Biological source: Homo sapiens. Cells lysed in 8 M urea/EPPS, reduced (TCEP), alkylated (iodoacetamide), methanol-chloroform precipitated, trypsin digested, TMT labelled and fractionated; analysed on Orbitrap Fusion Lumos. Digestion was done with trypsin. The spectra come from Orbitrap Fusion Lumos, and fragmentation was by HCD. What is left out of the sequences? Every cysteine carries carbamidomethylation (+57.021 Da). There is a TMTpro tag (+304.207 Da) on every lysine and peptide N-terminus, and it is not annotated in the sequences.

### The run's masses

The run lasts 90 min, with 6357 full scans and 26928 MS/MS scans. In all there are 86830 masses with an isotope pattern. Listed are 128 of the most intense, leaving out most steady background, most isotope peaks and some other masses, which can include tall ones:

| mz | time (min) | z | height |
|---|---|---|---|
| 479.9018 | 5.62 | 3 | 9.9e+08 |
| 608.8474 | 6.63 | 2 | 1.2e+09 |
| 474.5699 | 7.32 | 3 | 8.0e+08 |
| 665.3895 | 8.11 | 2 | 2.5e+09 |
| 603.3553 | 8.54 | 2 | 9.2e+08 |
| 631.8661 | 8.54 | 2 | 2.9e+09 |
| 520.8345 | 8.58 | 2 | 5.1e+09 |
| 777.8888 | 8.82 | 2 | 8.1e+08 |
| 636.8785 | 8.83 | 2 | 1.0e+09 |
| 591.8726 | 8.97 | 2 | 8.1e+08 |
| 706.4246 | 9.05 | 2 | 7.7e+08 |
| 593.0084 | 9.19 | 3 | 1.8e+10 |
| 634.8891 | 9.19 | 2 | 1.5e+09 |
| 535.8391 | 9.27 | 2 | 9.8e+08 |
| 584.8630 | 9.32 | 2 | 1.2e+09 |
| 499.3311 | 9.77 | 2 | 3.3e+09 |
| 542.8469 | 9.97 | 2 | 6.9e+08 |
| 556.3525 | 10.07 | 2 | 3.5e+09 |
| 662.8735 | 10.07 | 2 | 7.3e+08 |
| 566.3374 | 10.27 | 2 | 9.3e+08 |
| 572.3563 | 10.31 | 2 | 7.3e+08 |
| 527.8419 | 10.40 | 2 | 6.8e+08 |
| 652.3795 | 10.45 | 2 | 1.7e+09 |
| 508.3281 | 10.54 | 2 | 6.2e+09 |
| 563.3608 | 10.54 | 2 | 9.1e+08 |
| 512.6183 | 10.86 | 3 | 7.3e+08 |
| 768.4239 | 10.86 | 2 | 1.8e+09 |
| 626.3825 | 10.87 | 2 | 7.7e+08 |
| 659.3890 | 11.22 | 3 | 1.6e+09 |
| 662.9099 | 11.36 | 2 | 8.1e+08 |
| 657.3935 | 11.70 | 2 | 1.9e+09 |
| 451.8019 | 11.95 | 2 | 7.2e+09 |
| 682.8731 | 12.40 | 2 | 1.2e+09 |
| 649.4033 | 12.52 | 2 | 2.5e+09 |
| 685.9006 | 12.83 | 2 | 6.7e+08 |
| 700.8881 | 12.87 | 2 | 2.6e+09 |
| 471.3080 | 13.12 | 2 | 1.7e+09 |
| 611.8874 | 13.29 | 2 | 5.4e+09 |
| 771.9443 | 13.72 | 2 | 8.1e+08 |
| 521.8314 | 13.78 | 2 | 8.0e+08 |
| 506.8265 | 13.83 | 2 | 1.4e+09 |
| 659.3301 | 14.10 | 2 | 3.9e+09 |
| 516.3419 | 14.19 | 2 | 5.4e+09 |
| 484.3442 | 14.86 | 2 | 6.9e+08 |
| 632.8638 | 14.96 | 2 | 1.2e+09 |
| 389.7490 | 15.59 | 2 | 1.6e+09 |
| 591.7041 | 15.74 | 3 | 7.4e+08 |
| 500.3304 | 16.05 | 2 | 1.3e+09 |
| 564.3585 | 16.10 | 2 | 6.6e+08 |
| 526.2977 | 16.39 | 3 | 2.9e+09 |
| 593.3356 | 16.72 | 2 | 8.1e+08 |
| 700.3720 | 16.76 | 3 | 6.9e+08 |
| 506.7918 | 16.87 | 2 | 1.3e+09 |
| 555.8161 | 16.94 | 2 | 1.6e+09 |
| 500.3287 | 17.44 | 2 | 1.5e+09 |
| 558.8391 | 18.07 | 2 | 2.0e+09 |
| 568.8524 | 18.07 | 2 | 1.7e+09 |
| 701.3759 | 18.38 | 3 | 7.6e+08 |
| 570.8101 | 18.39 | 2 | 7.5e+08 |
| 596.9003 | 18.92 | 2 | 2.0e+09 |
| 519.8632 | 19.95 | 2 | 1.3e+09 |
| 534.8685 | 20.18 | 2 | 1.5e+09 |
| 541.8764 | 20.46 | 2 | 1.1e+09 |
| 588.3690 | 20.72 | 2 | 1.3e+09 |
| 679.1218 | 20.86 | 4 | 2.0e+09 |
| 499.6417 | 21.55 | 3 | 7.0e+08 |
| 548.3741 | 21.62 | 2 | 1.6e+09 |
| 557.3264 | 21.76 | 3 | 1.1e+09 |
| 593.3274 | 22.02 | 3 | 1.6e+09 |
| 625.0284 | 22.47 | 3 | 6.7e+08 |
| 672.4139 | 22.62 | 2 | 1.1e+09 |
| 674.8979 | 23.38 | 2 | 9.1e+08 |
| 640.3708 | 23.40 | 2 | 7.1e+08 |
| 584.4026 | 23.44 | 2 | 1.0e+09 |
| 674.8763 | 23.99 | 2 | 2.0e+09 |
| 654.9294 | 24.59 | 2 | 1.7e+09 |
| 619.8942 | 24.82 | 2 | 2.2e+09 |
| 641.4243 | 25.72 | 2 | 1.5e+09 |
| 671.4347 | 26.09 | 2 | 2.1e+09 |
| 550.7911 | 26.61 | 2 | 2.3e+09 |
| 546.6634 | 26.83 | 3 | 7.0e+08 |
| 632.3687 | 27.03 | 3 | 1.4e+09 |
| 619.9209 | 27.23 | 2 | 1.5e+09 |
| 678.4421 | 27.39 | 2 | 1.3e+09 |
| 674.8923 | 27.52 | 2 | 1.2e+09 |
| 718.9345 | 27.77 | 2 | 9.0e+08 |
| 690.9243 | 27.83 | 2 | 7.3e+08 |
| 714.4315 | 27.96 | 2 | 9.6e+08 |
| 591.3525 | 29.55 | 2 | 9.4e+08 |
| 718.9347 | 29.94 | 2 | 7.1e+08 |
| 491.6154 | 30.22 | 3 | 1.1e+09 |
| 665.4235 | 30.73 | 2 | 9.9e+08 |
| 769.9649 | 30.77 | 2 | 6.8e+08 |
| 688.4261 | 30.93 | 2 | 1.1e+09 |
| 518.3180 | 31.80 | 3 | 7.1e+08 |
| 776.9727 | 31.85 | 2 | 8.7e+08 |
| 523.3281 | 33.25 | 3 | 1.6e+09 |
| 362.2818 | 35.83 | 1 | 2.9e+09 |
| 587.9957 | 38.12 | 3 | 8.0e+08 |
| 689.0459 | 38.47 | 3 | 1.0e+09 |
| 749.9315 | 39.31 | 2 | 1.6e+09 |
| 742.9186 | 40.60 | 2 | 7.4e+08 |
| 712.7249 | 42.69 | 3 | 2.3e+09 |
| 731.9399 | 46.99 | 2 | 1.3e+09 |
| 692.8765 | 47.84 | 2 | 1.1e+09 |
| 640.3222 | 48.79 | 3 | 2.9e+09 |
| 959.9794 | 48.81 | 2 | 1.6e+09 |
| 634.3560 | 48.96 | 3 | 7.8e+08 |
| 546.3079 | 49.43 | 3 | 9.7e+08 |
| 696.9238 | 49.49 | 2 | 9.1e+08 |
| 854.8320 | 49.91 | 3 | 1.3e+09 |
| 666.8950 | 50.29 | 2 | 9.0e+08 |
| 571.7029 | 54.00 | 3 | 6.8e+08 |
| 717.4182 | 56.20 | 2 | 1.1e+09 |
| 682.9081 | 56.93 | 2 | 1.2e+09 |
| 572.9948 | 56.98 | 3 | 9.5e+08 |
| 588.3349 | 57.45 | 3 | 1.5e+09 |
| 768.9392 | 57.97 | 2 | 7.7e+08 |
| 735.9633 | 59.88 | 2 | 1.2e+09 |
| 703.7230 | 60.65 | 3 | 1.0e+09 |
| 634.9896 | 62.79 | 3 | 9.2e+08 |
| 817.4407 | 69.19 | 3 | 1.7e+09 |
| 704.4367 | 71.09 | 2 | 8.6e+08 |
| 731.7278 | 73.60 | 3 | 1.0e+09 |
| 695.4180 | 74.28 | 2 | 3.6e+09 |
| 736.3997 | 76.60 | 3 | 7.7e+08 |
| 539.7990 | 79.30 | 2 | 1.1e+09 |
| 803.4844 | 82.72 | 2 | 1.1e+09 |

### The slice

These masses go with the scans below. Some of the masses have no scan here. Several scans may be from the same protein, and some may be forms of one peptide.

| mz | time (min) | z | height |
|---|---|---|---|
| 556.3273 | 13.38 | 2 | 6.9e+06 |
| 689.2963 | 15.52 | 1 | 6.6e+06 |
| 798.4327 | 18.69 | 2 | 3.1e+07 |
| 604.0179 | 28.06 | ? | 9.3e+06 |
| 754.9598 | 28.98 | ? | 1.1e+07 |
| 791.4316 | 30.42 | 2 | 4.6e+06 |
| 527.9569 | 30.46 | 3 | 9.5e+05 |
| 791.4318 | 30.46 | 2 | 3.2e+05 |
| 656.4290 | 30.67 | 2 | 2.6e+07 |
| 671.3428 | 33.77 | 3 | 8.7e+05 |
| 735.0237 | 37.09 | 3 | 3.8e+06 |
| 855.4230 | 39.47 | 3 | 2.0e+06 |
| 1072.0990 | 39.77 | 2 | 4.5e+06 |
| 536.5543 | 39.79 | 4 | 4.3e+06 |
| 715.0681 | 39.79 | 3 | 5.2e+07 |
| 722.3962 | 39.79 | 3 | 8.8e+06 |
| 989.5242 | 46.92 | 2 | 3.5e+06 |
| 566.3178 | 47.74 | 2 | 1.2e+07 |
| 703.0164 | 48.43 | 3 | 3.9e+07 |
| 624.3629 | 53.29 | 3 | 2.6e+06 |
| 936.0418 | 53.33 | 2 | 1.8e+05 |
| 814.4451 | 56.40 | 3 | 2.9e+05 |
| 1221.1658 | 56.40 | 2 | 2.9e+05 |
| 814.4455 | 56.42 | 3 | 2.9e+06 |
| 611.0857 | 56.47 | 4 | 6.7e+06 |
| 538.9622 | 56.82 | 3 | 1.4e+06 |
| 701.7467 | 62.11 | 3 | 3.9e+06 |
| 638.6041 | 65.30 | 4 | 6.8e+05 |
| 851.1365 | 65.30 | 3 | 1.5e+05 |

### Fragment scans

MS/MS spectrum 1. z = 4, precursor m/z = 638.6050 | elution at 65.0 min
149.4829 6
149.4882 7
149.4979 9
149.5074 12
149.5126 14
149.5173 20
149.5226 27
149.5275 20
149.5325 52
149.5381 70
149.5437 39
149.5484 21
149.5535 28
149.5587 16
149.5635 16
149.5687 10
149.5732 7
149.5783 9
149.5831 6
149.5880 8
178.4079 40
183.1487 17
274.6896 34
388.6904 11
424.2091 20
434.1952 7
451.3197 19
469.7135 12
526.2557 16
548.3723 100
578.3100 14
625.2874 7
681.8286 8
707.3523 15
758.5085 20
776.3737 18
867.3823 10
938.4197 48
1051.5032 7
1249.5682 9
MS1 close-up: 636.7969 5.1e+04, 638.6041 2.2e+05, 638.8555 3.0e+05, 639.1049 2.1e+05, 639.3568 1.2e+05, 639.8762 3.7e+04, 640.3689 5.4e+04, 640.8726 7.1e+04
Annotated peaks: 274.6896 y_2++, 451.3197 y_1, 548.3723 y_2, 578.3100 b_3, 707.3523 b_4, 758.5085 y_4, 867.3823 b_5, 938.4197 b_6, 1051.5032 b_7, 1249.5682 b_9-H2O
Top hit: GTDECAIESIAVAATPIPK - 90%

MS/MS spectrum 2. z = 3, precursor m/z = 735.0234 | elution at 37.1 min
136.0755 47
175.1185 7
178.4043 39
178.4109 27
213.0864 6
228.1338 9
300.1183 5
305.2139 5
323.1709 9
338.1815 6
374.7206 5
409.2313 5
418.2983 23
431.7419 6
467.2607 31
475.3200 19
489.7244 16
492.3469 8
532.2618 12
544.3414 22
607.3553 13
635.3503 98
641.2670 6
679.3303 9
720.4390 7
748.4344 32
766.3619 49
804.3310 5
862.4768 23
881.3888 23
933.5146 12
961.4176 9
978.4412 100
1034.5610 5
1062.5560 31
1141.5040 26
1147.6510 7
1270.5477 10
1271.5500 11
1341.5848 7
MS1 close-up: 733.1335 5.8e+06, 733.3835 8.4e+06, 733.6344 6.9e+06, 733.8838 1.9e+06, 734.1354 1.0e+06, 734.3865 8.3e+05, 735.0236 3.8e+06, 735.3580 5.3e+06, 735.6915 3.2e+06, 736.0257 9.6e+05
Annotated peaks: 136.0755 immonium Y, 175.1185 y_1, 213.0864 int PD, 228.1338 int IN, 300.1183 int PDS, 305.2139 cleaved tag, 338.1815 y_2, 418.2983 b_1, 475.3200 b_2, 489.7244 y_8++, 532.2618 y_4, 607.3553 a_3, 635.3503 b_3, 641.2670 int PDSFGH, 679.3303 y_5, 720.4390 a_4, 748.4344 b_4, 766.3619 y_6, 862.4768 b_5, 881.3888 y_7, 933.5146 b_6, 961.4176 y_8-NH3, 978.4412 y_8, 1034.5610 a_7, 1062.5560 b_7, 1141.5040 y_9, 1270.5477 y_10, 1271.5500 y_10 M+1, 1341.5848 y_11
Top hit: LGCINAEYPDSFGHYR - 99%

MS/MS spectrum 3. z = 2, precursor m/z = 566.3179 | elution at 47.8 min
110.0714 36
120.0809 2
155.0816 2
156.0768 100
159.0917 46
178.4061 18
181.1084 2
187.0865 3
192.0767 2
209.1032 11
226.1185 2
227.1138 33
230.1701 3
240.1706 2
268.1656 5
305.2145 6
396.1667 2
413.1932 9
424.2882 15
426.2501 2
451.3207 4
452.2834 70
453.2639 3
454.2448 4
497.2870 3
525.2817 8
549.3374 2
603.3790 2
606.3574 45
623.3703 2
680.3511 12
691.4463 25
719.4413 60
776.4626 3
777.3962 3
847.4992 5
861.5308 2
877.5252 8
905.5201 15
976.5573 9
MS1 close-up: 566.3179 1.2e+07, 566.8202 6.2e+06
Annotated peaks: 110.0714 immonium H, 120.0809 immonium F, 155.0816 int PG, 156.0768 y_1, 159.0917 immonium W, 209.1032 y_2-H2O, 227.1138 y_2, 268.1656 int PGI, 305.2145 cleaved tag, 413.1932 y_3, 424.2882 a_1, 452.2834 b_1, 454.2448 int PGIW, 525.2817 int PGIWA, 549.3374 b_2, 606.3574 b_3, 680.3511 y_6, 691.4463 a_4, 719.4413 b_4, 877.5252 a_5, 905.5201 b_5, 976.5573 b_6
Top hit: FPGIWAH - 99%

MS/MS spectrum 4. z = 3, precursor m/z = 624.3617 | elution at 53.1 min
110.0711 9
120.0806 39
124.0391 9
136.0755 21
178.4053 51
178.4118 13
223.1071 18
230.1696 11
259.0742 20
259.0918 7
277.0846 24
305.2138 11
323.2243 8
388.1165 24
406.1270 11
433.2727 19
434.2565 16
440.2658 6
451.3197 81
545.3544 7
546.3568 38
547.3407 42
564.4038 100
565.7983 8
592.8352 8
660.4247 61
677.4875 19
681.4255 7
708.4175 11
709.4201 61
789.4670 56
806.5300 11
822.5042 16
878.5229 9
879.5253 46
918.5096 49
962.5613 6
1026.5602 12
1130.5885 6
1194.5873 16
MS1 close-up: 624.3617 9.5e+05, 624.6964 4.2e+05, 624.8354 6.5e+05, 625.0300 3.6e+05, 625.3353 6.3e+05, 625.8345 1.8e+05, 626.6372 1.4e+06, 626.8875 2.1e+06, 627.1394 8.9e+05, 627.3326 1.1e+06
Annotated peaks: 259.0742 int EM(+15.99)-H2O, 259.0918 int EE, 277.0846 int EM(+15.99), 305.2138 cleaved tag, 388.1165 int EEM(+15.99)-H2O, 406.1270 int EEM(+15.99), 434.2565 b_1, 451.3197 y_1, 547.3407 b_2, 564.4038 y_2, 660.4247 b_3, 677.4875 y_3, 789.4670 b_4, 806.5300 y_4, 918.5096 b_5, 1130.5885 b_7-CH4SO, 1194.5873 b_7
Top hit: ELLEEM(+15.99)EILK - 99%
Further peaks fit a co-eluting peptide: QLYLGM(+15.99)FG (2+), giving 223.1071 y_2, 546.3568 b_2, 709.4201 b_3, 822.5042 b_4, 879.5253 b_5, 1026.5602 b_6

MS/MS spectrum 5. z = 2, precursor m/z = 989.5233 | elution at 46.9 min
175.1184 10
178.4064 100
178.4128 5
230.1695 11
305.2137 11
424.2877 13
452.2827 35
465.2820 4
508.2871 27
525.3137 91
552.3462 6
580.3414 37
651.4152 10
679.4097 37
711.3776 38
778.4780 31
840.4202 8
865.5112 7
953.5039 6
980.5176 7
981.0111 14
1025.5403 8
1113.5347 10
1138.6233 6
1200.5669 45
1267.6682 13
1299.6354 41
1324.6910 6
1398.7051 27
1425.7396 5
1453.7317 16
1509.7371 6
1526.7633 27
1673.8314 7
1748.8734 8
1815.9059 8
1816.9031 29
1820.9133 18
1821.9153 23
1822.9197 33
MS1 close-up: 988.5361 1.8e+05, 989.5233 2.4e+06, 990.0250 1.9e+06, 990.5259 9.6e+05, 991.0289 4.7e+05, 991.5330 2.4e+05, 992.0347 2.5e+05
Annotated peaks: 175.1184 y_1, 305.2137 cleaved tag, 424.2877 a_1, 452.2827 b_1, 508.2871 y_5-NH3, 525.3137 y_5, 552.3462 a_2, 580.3414 b_2, 651.4152 a_3, 679.4097 b_3, 711.3776 y_7, 778.4780 b_4, 840.4202 y_8, 865.5112 b_5, 953.5039 y_9, 980.5176 precursor-H2O++, 981.0111 precursor-NH3++, 1025.5403 b_6, 1113.5347 y_10, 1138.6233 b_7, 1200.5669 y_11, 1267.6682 b_8, 1299.6354 y_12, 1324.6910 b_9, 1398.7051 y_13, 1425.7396 a_10, 1453.7317 b_10, 1509.7371 y_14-NH3, 1526.7633 y_14
Top hit: FQVVSCIEGEPGPVR - 99%

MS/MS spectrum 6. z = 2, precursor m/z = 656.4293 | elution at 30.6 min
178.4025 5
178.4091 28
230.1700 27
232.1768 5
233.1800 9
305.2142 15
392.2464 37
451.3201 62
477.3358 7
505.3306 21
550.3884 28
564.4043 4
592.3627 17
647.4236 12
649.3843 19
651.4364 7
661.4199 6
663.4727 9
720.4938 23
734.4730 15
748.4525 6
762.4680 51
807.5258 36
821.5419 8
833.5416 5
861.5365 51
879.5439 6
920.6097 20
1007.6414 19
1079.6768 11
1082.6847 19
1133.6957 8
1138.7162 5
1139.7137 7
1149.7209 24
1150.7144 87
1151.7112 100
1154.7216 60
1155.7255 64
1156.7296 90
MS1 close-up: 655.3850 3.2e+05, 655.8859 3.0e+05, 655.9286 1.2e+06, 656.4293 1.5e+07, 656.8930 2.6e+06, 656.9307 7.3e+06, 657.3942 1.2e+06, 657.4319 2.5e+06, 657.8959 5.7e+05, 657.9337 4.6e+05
Annotated peaks: 305.2142 cleaved tag, 392.2464 b_1, 451.3201 y_1, 477.3358 a_2, 505.3306 b_2, 550.3884 y_2, 592.3627 b_3, 647.4236 precursor-H2O++, 649.3843 b_4, 663.4727 y_3, 720.4938 y_4, 734.4730 a_5, 762.4680 b_5, 807.5258 y_5, 833.5416 a_6, 861.5365 b_6, 920.6097 y_6
Top hit: SISGLVK - 90%

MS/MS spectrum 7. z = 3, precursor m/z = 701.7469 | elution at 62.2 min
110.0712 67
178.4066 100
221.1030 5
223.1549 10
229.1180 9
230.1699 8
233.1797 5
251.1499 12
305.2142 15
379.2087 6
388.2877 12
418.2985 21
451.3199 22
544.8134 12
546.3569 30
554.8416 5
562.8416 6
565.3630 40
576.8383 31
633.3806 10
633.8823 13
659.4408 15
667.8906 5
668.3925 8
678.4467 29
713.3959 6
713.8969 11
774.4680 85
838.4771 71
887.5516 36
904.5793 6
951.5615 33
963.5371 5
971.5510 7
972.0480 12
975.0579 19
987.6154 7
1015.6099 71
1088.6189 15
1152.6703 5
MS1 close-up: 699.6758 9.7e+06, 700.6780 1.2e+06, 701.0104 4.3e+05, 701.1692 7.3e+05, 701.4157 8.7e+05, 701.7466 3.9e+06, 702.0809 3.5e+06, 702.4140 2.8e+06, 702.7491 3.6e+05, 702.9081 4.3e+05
Annotated peaks: 110.0712 immonium H, 223.1549 int HL-CO, 229.1180 int ID, 251.1499 int HL, 305.2142 cleaved tag, 379.2087 int IQH, 418.2985 b_1, 451.3199 y_1, 544.8134 y_6++, 546.3569 b_2, 565.3630 y_2, 576.8383 b_7++, 633.3806 b_8++, 633.8823 b_8++ M+1, 659.4408 b_3, 678.4467 y_3, 713.3959 b_9++, 713.8969 y_9-H2O++, 774.4680 b_4, 838.4771 y_4, 887.5516 b_5, 951.5615 y_5, 987.6154 a_6, 1015.6099 b_6, 1088.6189 y_6, 1152.6703 b_7
Top hit: LQIDIQHLCLNK - 99%

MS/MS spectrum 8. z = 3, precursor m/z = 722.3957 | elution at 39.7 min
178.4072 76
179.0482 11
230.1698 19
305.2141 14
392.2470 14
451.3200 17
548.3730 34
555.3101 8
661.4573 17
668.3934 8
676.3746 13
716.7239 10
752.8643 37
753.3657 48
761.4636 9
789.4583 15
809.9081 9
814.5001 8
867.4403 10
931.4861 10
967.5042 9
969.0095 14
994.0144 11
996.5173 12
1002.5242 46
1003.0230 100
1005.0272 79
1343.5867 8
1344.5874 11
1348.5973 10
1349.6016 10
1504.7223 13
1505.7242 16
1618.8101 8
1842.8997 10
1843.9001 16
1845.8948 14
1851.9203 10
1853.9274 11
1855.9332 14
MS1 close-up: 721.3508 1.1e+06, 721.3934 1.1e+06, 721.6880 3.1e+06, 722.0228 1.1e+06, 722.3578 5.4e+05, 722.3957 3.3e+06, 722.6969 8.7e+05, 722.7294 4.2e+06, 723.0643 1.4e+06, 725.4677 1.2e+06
Annotated peaks: 305.2141 cleaved tag, 392.2470 b_1, 451.3200 y_1, 548.3730 y_2, 555.3101 b_2, 661.4573 y_3, 668.3934 b_3, 716.7239 precursor-NH3+++, 1504.7223 b_10, 1505.7242 b_10 M+1
Top hit: SYLTEQVNQDLPK with a sodium ion in place of a proton (+21.982 Da); the site is not settled - 40%

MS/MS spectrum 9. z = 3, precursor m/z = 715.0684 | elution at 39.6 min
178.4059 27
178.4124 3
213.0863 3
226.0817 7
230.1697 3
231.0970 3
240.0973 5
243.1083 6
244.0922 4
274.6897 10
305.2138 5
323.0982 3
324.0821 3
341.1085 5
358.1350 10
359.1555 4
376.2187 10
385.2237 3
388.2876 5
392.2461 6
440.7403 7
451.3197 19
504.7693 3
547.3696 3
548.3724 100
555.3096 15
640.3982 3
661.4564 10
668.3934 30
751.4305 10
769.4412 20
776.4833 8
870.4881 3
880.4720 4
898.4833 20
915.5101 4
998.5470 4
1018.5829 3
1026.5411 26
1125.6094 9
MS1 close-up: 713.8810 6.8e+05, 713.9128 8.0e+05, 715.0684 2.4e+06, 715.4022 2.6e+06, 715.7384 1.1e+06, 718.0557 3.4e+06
Annotated peaks: 213.0863 int TE-H2O, 231.0970 int TE, 243.1083 int NQ, 244.0922 int QD, 274.6897 y_2++, 305.2138 cleaved tag, 358.1350 int NQD, 359.1555 int TEQ, 392.2461 b_1, 451.3197 y_1, 548.3724 y_2, 555.3096 b_2, 640.3982 a_3, 661.4564 y_3, 668.3934 b_3, 751.4305 b_4-H2O, 769.4412 b_4, 776.4833 y_4, 870.4881 a_5, 880.4720 b_5-H2O, 898.4833 b_5, 998.5470 a_6, 1018.5829 y_6, 1026.5411 b_6, 1125.6094 b_7
Top hit: SYLTEQVNQDLPK - 99%

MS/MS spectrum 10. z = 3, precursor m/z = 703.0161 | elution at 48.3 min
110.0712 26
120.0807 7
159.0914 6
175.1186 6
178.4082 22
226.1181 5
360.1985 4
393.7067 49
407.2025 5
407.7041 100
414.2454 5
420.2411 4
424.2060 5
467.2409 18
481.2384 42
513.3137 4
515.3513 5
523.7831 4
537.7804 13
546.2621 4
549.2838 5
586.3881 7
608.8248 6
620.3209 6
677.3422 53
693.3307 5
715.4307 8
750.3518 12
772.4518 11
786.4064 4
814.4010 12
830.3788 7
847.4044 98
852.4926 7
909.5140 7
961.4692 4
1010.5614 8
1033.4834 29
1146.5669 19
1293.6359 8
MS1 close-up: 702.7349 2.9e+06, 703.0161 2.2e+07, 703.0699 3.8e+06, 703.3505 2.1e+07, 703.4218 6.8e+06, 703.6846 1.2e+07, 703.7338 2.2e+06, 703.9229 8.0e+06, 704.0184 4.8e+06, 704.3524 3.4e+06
Annotated peaks: 110.0712 immonium H, 120.0807 immonium F, 159.0914 immonium W, 175.1186 y_1, 360.1985 y_3, 407.7041 b_5++, 420.2411 b_1, 424.2060 y_8++, 481.2384 b_6++, 537.7804 b_7++, 546.2621 y_5, 549.2838 b_2, 620.3209 b_3, 677.3422 b_4, 693.3307 y_6, 750.3518 y_7, 786.4064 a_5, 814.4010 b_5, 830.3788 y_8-NH3, 847.4044 y_8, 961.4692 b_6, 1033.4834 y_9, 1146.5669 y_10, 1293.6359 y_11
Top hit: DEAGHFLWPGFGENAR - 99%

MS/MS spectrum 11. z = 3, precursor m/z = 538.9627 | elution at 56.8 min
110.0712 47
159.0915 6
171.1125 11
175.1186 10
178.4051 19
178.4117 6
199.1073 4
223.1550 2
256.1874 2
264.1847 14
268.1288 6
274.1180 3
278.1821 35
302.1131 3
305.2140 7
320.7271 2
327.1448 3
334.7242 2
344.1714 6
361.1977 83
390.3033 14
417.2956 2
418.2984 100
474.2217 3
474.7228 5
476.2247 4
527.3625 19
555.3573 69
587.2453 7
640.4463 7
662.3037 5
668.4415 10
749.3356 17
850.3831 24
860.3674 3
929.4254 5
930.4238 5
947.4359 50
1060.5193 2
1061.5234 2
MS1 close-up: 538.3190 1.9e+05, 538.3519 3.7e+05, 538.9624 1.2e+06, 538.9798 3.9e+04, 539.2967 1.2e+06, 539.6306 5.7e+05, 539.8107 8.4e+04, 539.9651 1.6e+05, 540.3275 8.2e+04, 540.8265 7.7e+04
Annotated peaks: 110.0712 immonium H, 159.0915 immonium W, 171.1125 int PT-CO, 175.1186 y_1, 199.1073 int PT, 274.1180 int SW, 278.1821 b_2++, 302.1131 int WD, 305.2140 cleaved tag, 334.7242 b_3++, 344.1714 y_2-NH3, 361.1977 y_2, 390.3033 a_1, 418.2984 b_1, 474.2217 y_7++, 476.2247 y_3, 527.3625 a_2, 555.3573 b_2, 587.2453 int PTSWD, 640.4463 a_3, 662.3037 y_4, 668.4415 b_3, 749.3356 y_5, 850.3831 y_6, 929.4254 y_7-H2O, 930.4238 y_7-H2O M+1, 947.4359 y_7, 1060.5193 y_8, 1061.5234 y_8 M+1
Top hit: LHLPTSWDWR - 99%

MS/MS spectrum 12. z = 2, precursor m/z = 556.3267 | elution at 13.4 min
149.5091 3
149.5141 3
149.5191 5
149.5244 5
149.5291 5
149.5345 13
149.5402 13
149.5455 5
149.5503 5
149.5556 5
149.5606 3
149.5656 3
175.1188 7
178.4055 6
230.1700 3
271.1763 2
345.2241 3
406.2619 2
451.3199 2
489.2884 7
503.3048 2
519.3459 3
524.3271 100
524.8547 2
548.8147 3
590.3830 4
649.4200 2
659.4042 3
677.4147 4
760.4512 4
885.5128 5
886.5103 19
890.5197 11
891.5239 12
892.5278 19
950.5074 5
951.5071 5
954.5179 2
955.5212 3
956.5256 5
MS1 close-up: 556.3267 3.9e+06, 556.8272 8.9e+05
Annotated peaks: 175.1188 y_1, 271.1763 y_2-NH3, 406.2619 b_1, 519.3459 b_2, 524.3271 precursor-CH4SO++, 590.3830 b_3, 649.4200 a_4, 659.4042 b_4-H2O, 677.4147 b_4, 760.4512 b_5-CH4SO
Top hit: TLASM(+15.99)LR - 90%

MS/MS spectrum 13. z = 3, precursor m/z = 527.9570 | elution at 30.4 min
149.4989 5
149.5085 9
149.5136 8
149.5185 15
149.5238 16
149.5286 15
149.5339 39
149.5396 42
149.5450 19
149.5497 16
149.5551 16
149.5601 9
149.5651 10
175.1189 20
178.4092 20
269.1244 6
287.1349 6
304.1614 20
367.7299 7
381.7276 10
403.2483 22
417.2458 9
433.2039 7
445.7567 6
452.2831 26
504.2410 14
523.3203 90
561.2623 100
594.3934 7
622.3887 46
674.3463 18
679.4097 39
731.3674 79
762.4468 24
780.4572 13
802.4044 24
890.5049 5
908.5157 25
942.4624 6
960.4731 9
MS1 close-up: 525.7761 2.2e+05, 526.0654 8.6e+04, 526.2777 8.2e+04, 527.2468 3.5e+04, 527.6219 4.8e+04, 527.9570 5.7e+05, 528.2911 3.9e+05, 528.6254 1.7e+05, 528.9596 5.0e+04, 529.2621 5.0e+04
Annotated peaks: 175.1189 y_1, 287.1349 y_2-NH3, 304.1614 y_2, 433.2039 y_3, 452.2831 b_1, 504.2410 y_4, 523.3203 b_2, 561.2623 y_5, 594.3934 a_3, 622.3887 b_3, 674.3463 y_6, 679.4097 b_4, 731.3674 y_7, 762.4468 b_5-H2O, 780.4572 b_5, 802.4044 y_8, 890.5049 b_7-H2O, 908.5157 b_7, 942.4624 y_10-H2O, 960.4731 y_10
Top hit: FAVGTAGLGAEER - 99%

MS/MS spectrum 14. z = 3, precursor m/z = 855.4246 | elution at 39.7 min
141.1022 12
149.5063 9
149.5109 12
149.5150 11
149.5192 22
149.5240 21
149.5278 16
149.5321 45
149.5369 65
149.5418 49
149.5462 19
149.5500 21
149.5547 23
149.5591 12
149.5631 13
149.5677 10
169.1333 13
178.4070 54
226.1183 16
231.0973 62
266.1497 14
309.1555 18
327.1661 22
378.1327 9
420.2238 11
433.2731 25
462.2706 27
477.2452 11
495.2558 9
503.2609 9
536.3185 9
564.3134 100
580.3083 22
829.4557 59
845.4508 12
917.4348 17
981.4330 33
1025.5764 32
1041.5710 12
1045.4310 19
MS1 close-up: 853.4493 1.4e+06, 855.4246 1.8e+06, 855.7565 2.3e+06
Annotated peaks: none
Top hit: no peptide assigned

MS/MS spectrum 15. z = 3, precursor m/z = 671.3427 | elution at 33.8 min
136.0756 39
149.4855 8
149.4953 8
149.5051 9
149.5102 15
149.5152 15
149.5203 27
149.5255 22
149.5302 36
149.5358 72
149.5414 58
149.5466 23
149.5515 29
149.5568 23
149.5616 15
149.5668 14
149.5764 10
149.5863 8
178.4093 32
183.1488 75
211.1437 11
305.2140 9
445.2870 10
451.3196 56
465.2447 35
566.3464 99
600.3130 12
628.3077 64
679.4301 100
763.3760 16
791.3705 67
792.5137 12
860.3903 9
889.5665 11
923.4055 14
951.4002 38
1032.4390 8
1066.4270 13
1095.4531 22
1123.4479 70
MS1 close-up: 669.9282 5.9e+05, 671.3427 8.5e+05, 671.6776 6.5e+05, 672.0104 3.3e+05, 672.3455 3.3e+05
Annotated peaks: 136.0756 immonium Y, 183.1488 int PI-CO, 211.1437 int PI, 305.2140 cleaved tag, 445.2870 y_5++, 451.3196 y_1, 465.2447 b_1, 566.3464 y_2, 600.3130 a_2, 628.3077 b_2, 679.4301 y_3, 763.3760 a_3, 791.3705 b_3, 792.5137 y_4, 889.5665 y_5, 923.4055 a_4, 951.4002 b_4, 1066.4270 b_5, 1095.4531 a_6, 1123.4479 b_6
Top hit: CYYCN(+0.98)GPILDK - 99%

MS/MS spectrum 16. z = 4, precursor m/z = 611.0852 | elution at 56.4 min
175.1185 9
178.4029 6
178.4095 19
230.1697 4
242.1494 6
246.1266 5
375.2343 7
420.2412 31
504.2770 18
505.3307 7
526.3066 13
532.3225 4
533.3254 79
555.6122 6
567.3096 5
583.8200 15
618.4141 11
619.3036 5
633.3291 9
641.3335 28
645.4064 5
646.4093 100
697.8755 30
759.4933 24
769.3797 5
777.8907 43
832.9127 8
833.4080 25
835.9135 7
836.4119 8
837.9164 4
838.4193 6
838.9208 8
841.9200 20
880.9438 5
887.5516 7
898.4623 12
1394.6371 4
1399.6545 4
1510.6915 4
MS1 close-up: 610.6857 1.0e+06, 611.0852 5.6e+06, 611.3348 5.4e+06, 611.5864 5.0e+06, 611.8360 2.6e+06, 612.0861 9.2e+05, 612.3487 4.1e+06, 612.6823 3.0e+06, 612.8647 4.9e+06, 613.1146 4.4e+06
Annotated peaks: 175.1185 y_1, 242.1494 int LQ, 375.2343 y_3, 420.2412 b_1, 504.2770 y_4, 505.3307 a_2, 526.3066 y_6++, 533.3254 b_2, 583.8200 y_7++, 618.4141 a_3, 619.3036 y_5, 641.3335 y_8++, 646.4093 b_3, 697.8755 y_9++, 759.4933 b_4, 769.3797 y_10-NH3++, 777.8907 y_10++, 832.9127 y_11-H2O++, 833.4080 y_11-NH3++, 841.9200 y_11++, 887.5516 b_5, 898.4623 y_12++
Top hit: DLILQCLDDKDESIR - 99%

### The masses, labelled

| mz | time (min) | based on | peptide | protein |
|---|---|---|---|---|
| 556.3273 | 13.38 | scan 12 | TLASM(+15.99)LR | CIP2A |
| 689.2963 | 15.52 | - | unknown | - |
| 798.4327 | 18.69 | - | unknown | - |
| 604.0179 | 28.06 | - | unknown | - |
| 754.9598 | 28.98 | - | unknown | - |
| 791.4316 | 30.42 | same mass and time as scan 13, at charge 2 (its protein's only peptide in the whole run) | FAVGTAGLGAEER | B3GALT6 (rests on one peptide) |
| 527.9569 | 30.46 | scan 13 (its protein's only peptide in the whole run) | FAVGTAGLGAEER | B3GALT6 (rests on one peptide) |
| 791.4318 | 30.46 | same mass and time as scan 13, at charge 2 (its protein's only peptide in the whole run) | FAVGTAGLGAEER | B3GALT6 (rests on one peptide) |
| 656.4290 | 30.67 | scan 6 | SISGLVK | KATNB1 |
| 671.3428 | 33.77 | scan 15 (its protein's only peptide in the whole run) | CYYCN(+0.98)GPILDK | PXN (rests on one peptide) |
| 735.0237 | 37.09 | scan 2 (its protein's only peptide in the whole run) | LGCINAEYPDSFGHYR | MGAT2 (rests on one peptide) |
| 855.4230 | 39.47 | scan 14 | unknown | - |
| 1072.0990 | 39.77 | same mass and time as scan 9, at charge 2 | SYLTEQVNQDLPK | PCK2 |
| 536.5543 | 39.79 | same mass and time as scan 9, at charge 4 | SYLTEQVNQDLPK | PCK2 |
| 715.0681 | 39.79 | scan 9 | SYLTEQVNQDLPK | PCK2 |
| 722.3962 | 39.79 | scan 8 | SYLTEQVNQDLPK, carrying a sodium ion in place of a proton (+21.982 Da) at an undetermined site (only a guess) | PCK2, if the peptide is right |
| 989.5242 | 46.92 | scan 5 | FQVVSCIEGEPGPVR | KATNB1 |
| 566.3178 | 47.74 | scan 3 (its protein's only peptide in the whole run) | FPGIWAH | AACS (rests on one peptide) |
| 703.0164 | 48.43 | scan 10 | DEAGHFLWPGFGENAR | PCK2 |
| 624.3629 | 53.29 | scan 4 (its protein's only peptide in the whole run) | ELLEEM(+15.99)EILK | CDC42BPB (rests on one peptide) |
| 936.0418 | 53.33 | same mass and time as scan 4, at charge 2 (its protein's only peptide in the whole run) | ELLEEM(+15.99)EILK | CDC42BPB (rests on one peptide) |
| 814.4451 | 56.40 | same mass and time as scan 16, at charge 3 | DLILQCLDDKDESIR | AP3D1 |
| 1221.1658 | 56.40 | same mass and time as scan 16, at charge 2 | DLILQCLDDKDESIR | AP3D1 |
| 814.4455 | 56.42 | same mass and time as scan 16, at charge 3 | DLILQCLDDKDESIR | AP3D1 |
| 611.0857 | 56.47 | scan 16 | DLILQCLDDKDESIR | AP3D1 |
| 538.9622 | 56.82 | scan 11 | LHLPTSWDWR | CTSC |
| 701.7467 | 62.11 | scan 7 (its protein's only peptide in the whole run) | LQIDIQHLCLNK | TRMT13 (rests on one peptide) |
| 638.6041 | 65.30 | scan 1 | GTDECAIESIAVAATPIPK | CTSC |
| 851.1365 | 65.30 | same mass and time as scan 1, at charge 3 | GTDECAIESIAVAATPIPK | CTSC |

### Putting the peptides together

- Scans 1 and 11: 2 peptides of Dipeptidyl peptidase 1 (CTSC, P53634). These scans cover residues 229-238 and 444-462 of its 463 residues.
- Scans 5 and 6: 2 peptides of Katanin p80 WD40 repeat-containing subunit B1 (KATNB1, Q9BVA0). These scans cover residues 221-235 and 625-631 of its 655 residues.
- Scans 9 and 10: 2 peptides of Phosphoenolpyruvate carboxykinase [GTP], mitochondrial (PCK2, Q16822). These scans cover residues 538-553 and 612-624 of its 640 residues. Scan 8 may belong here too.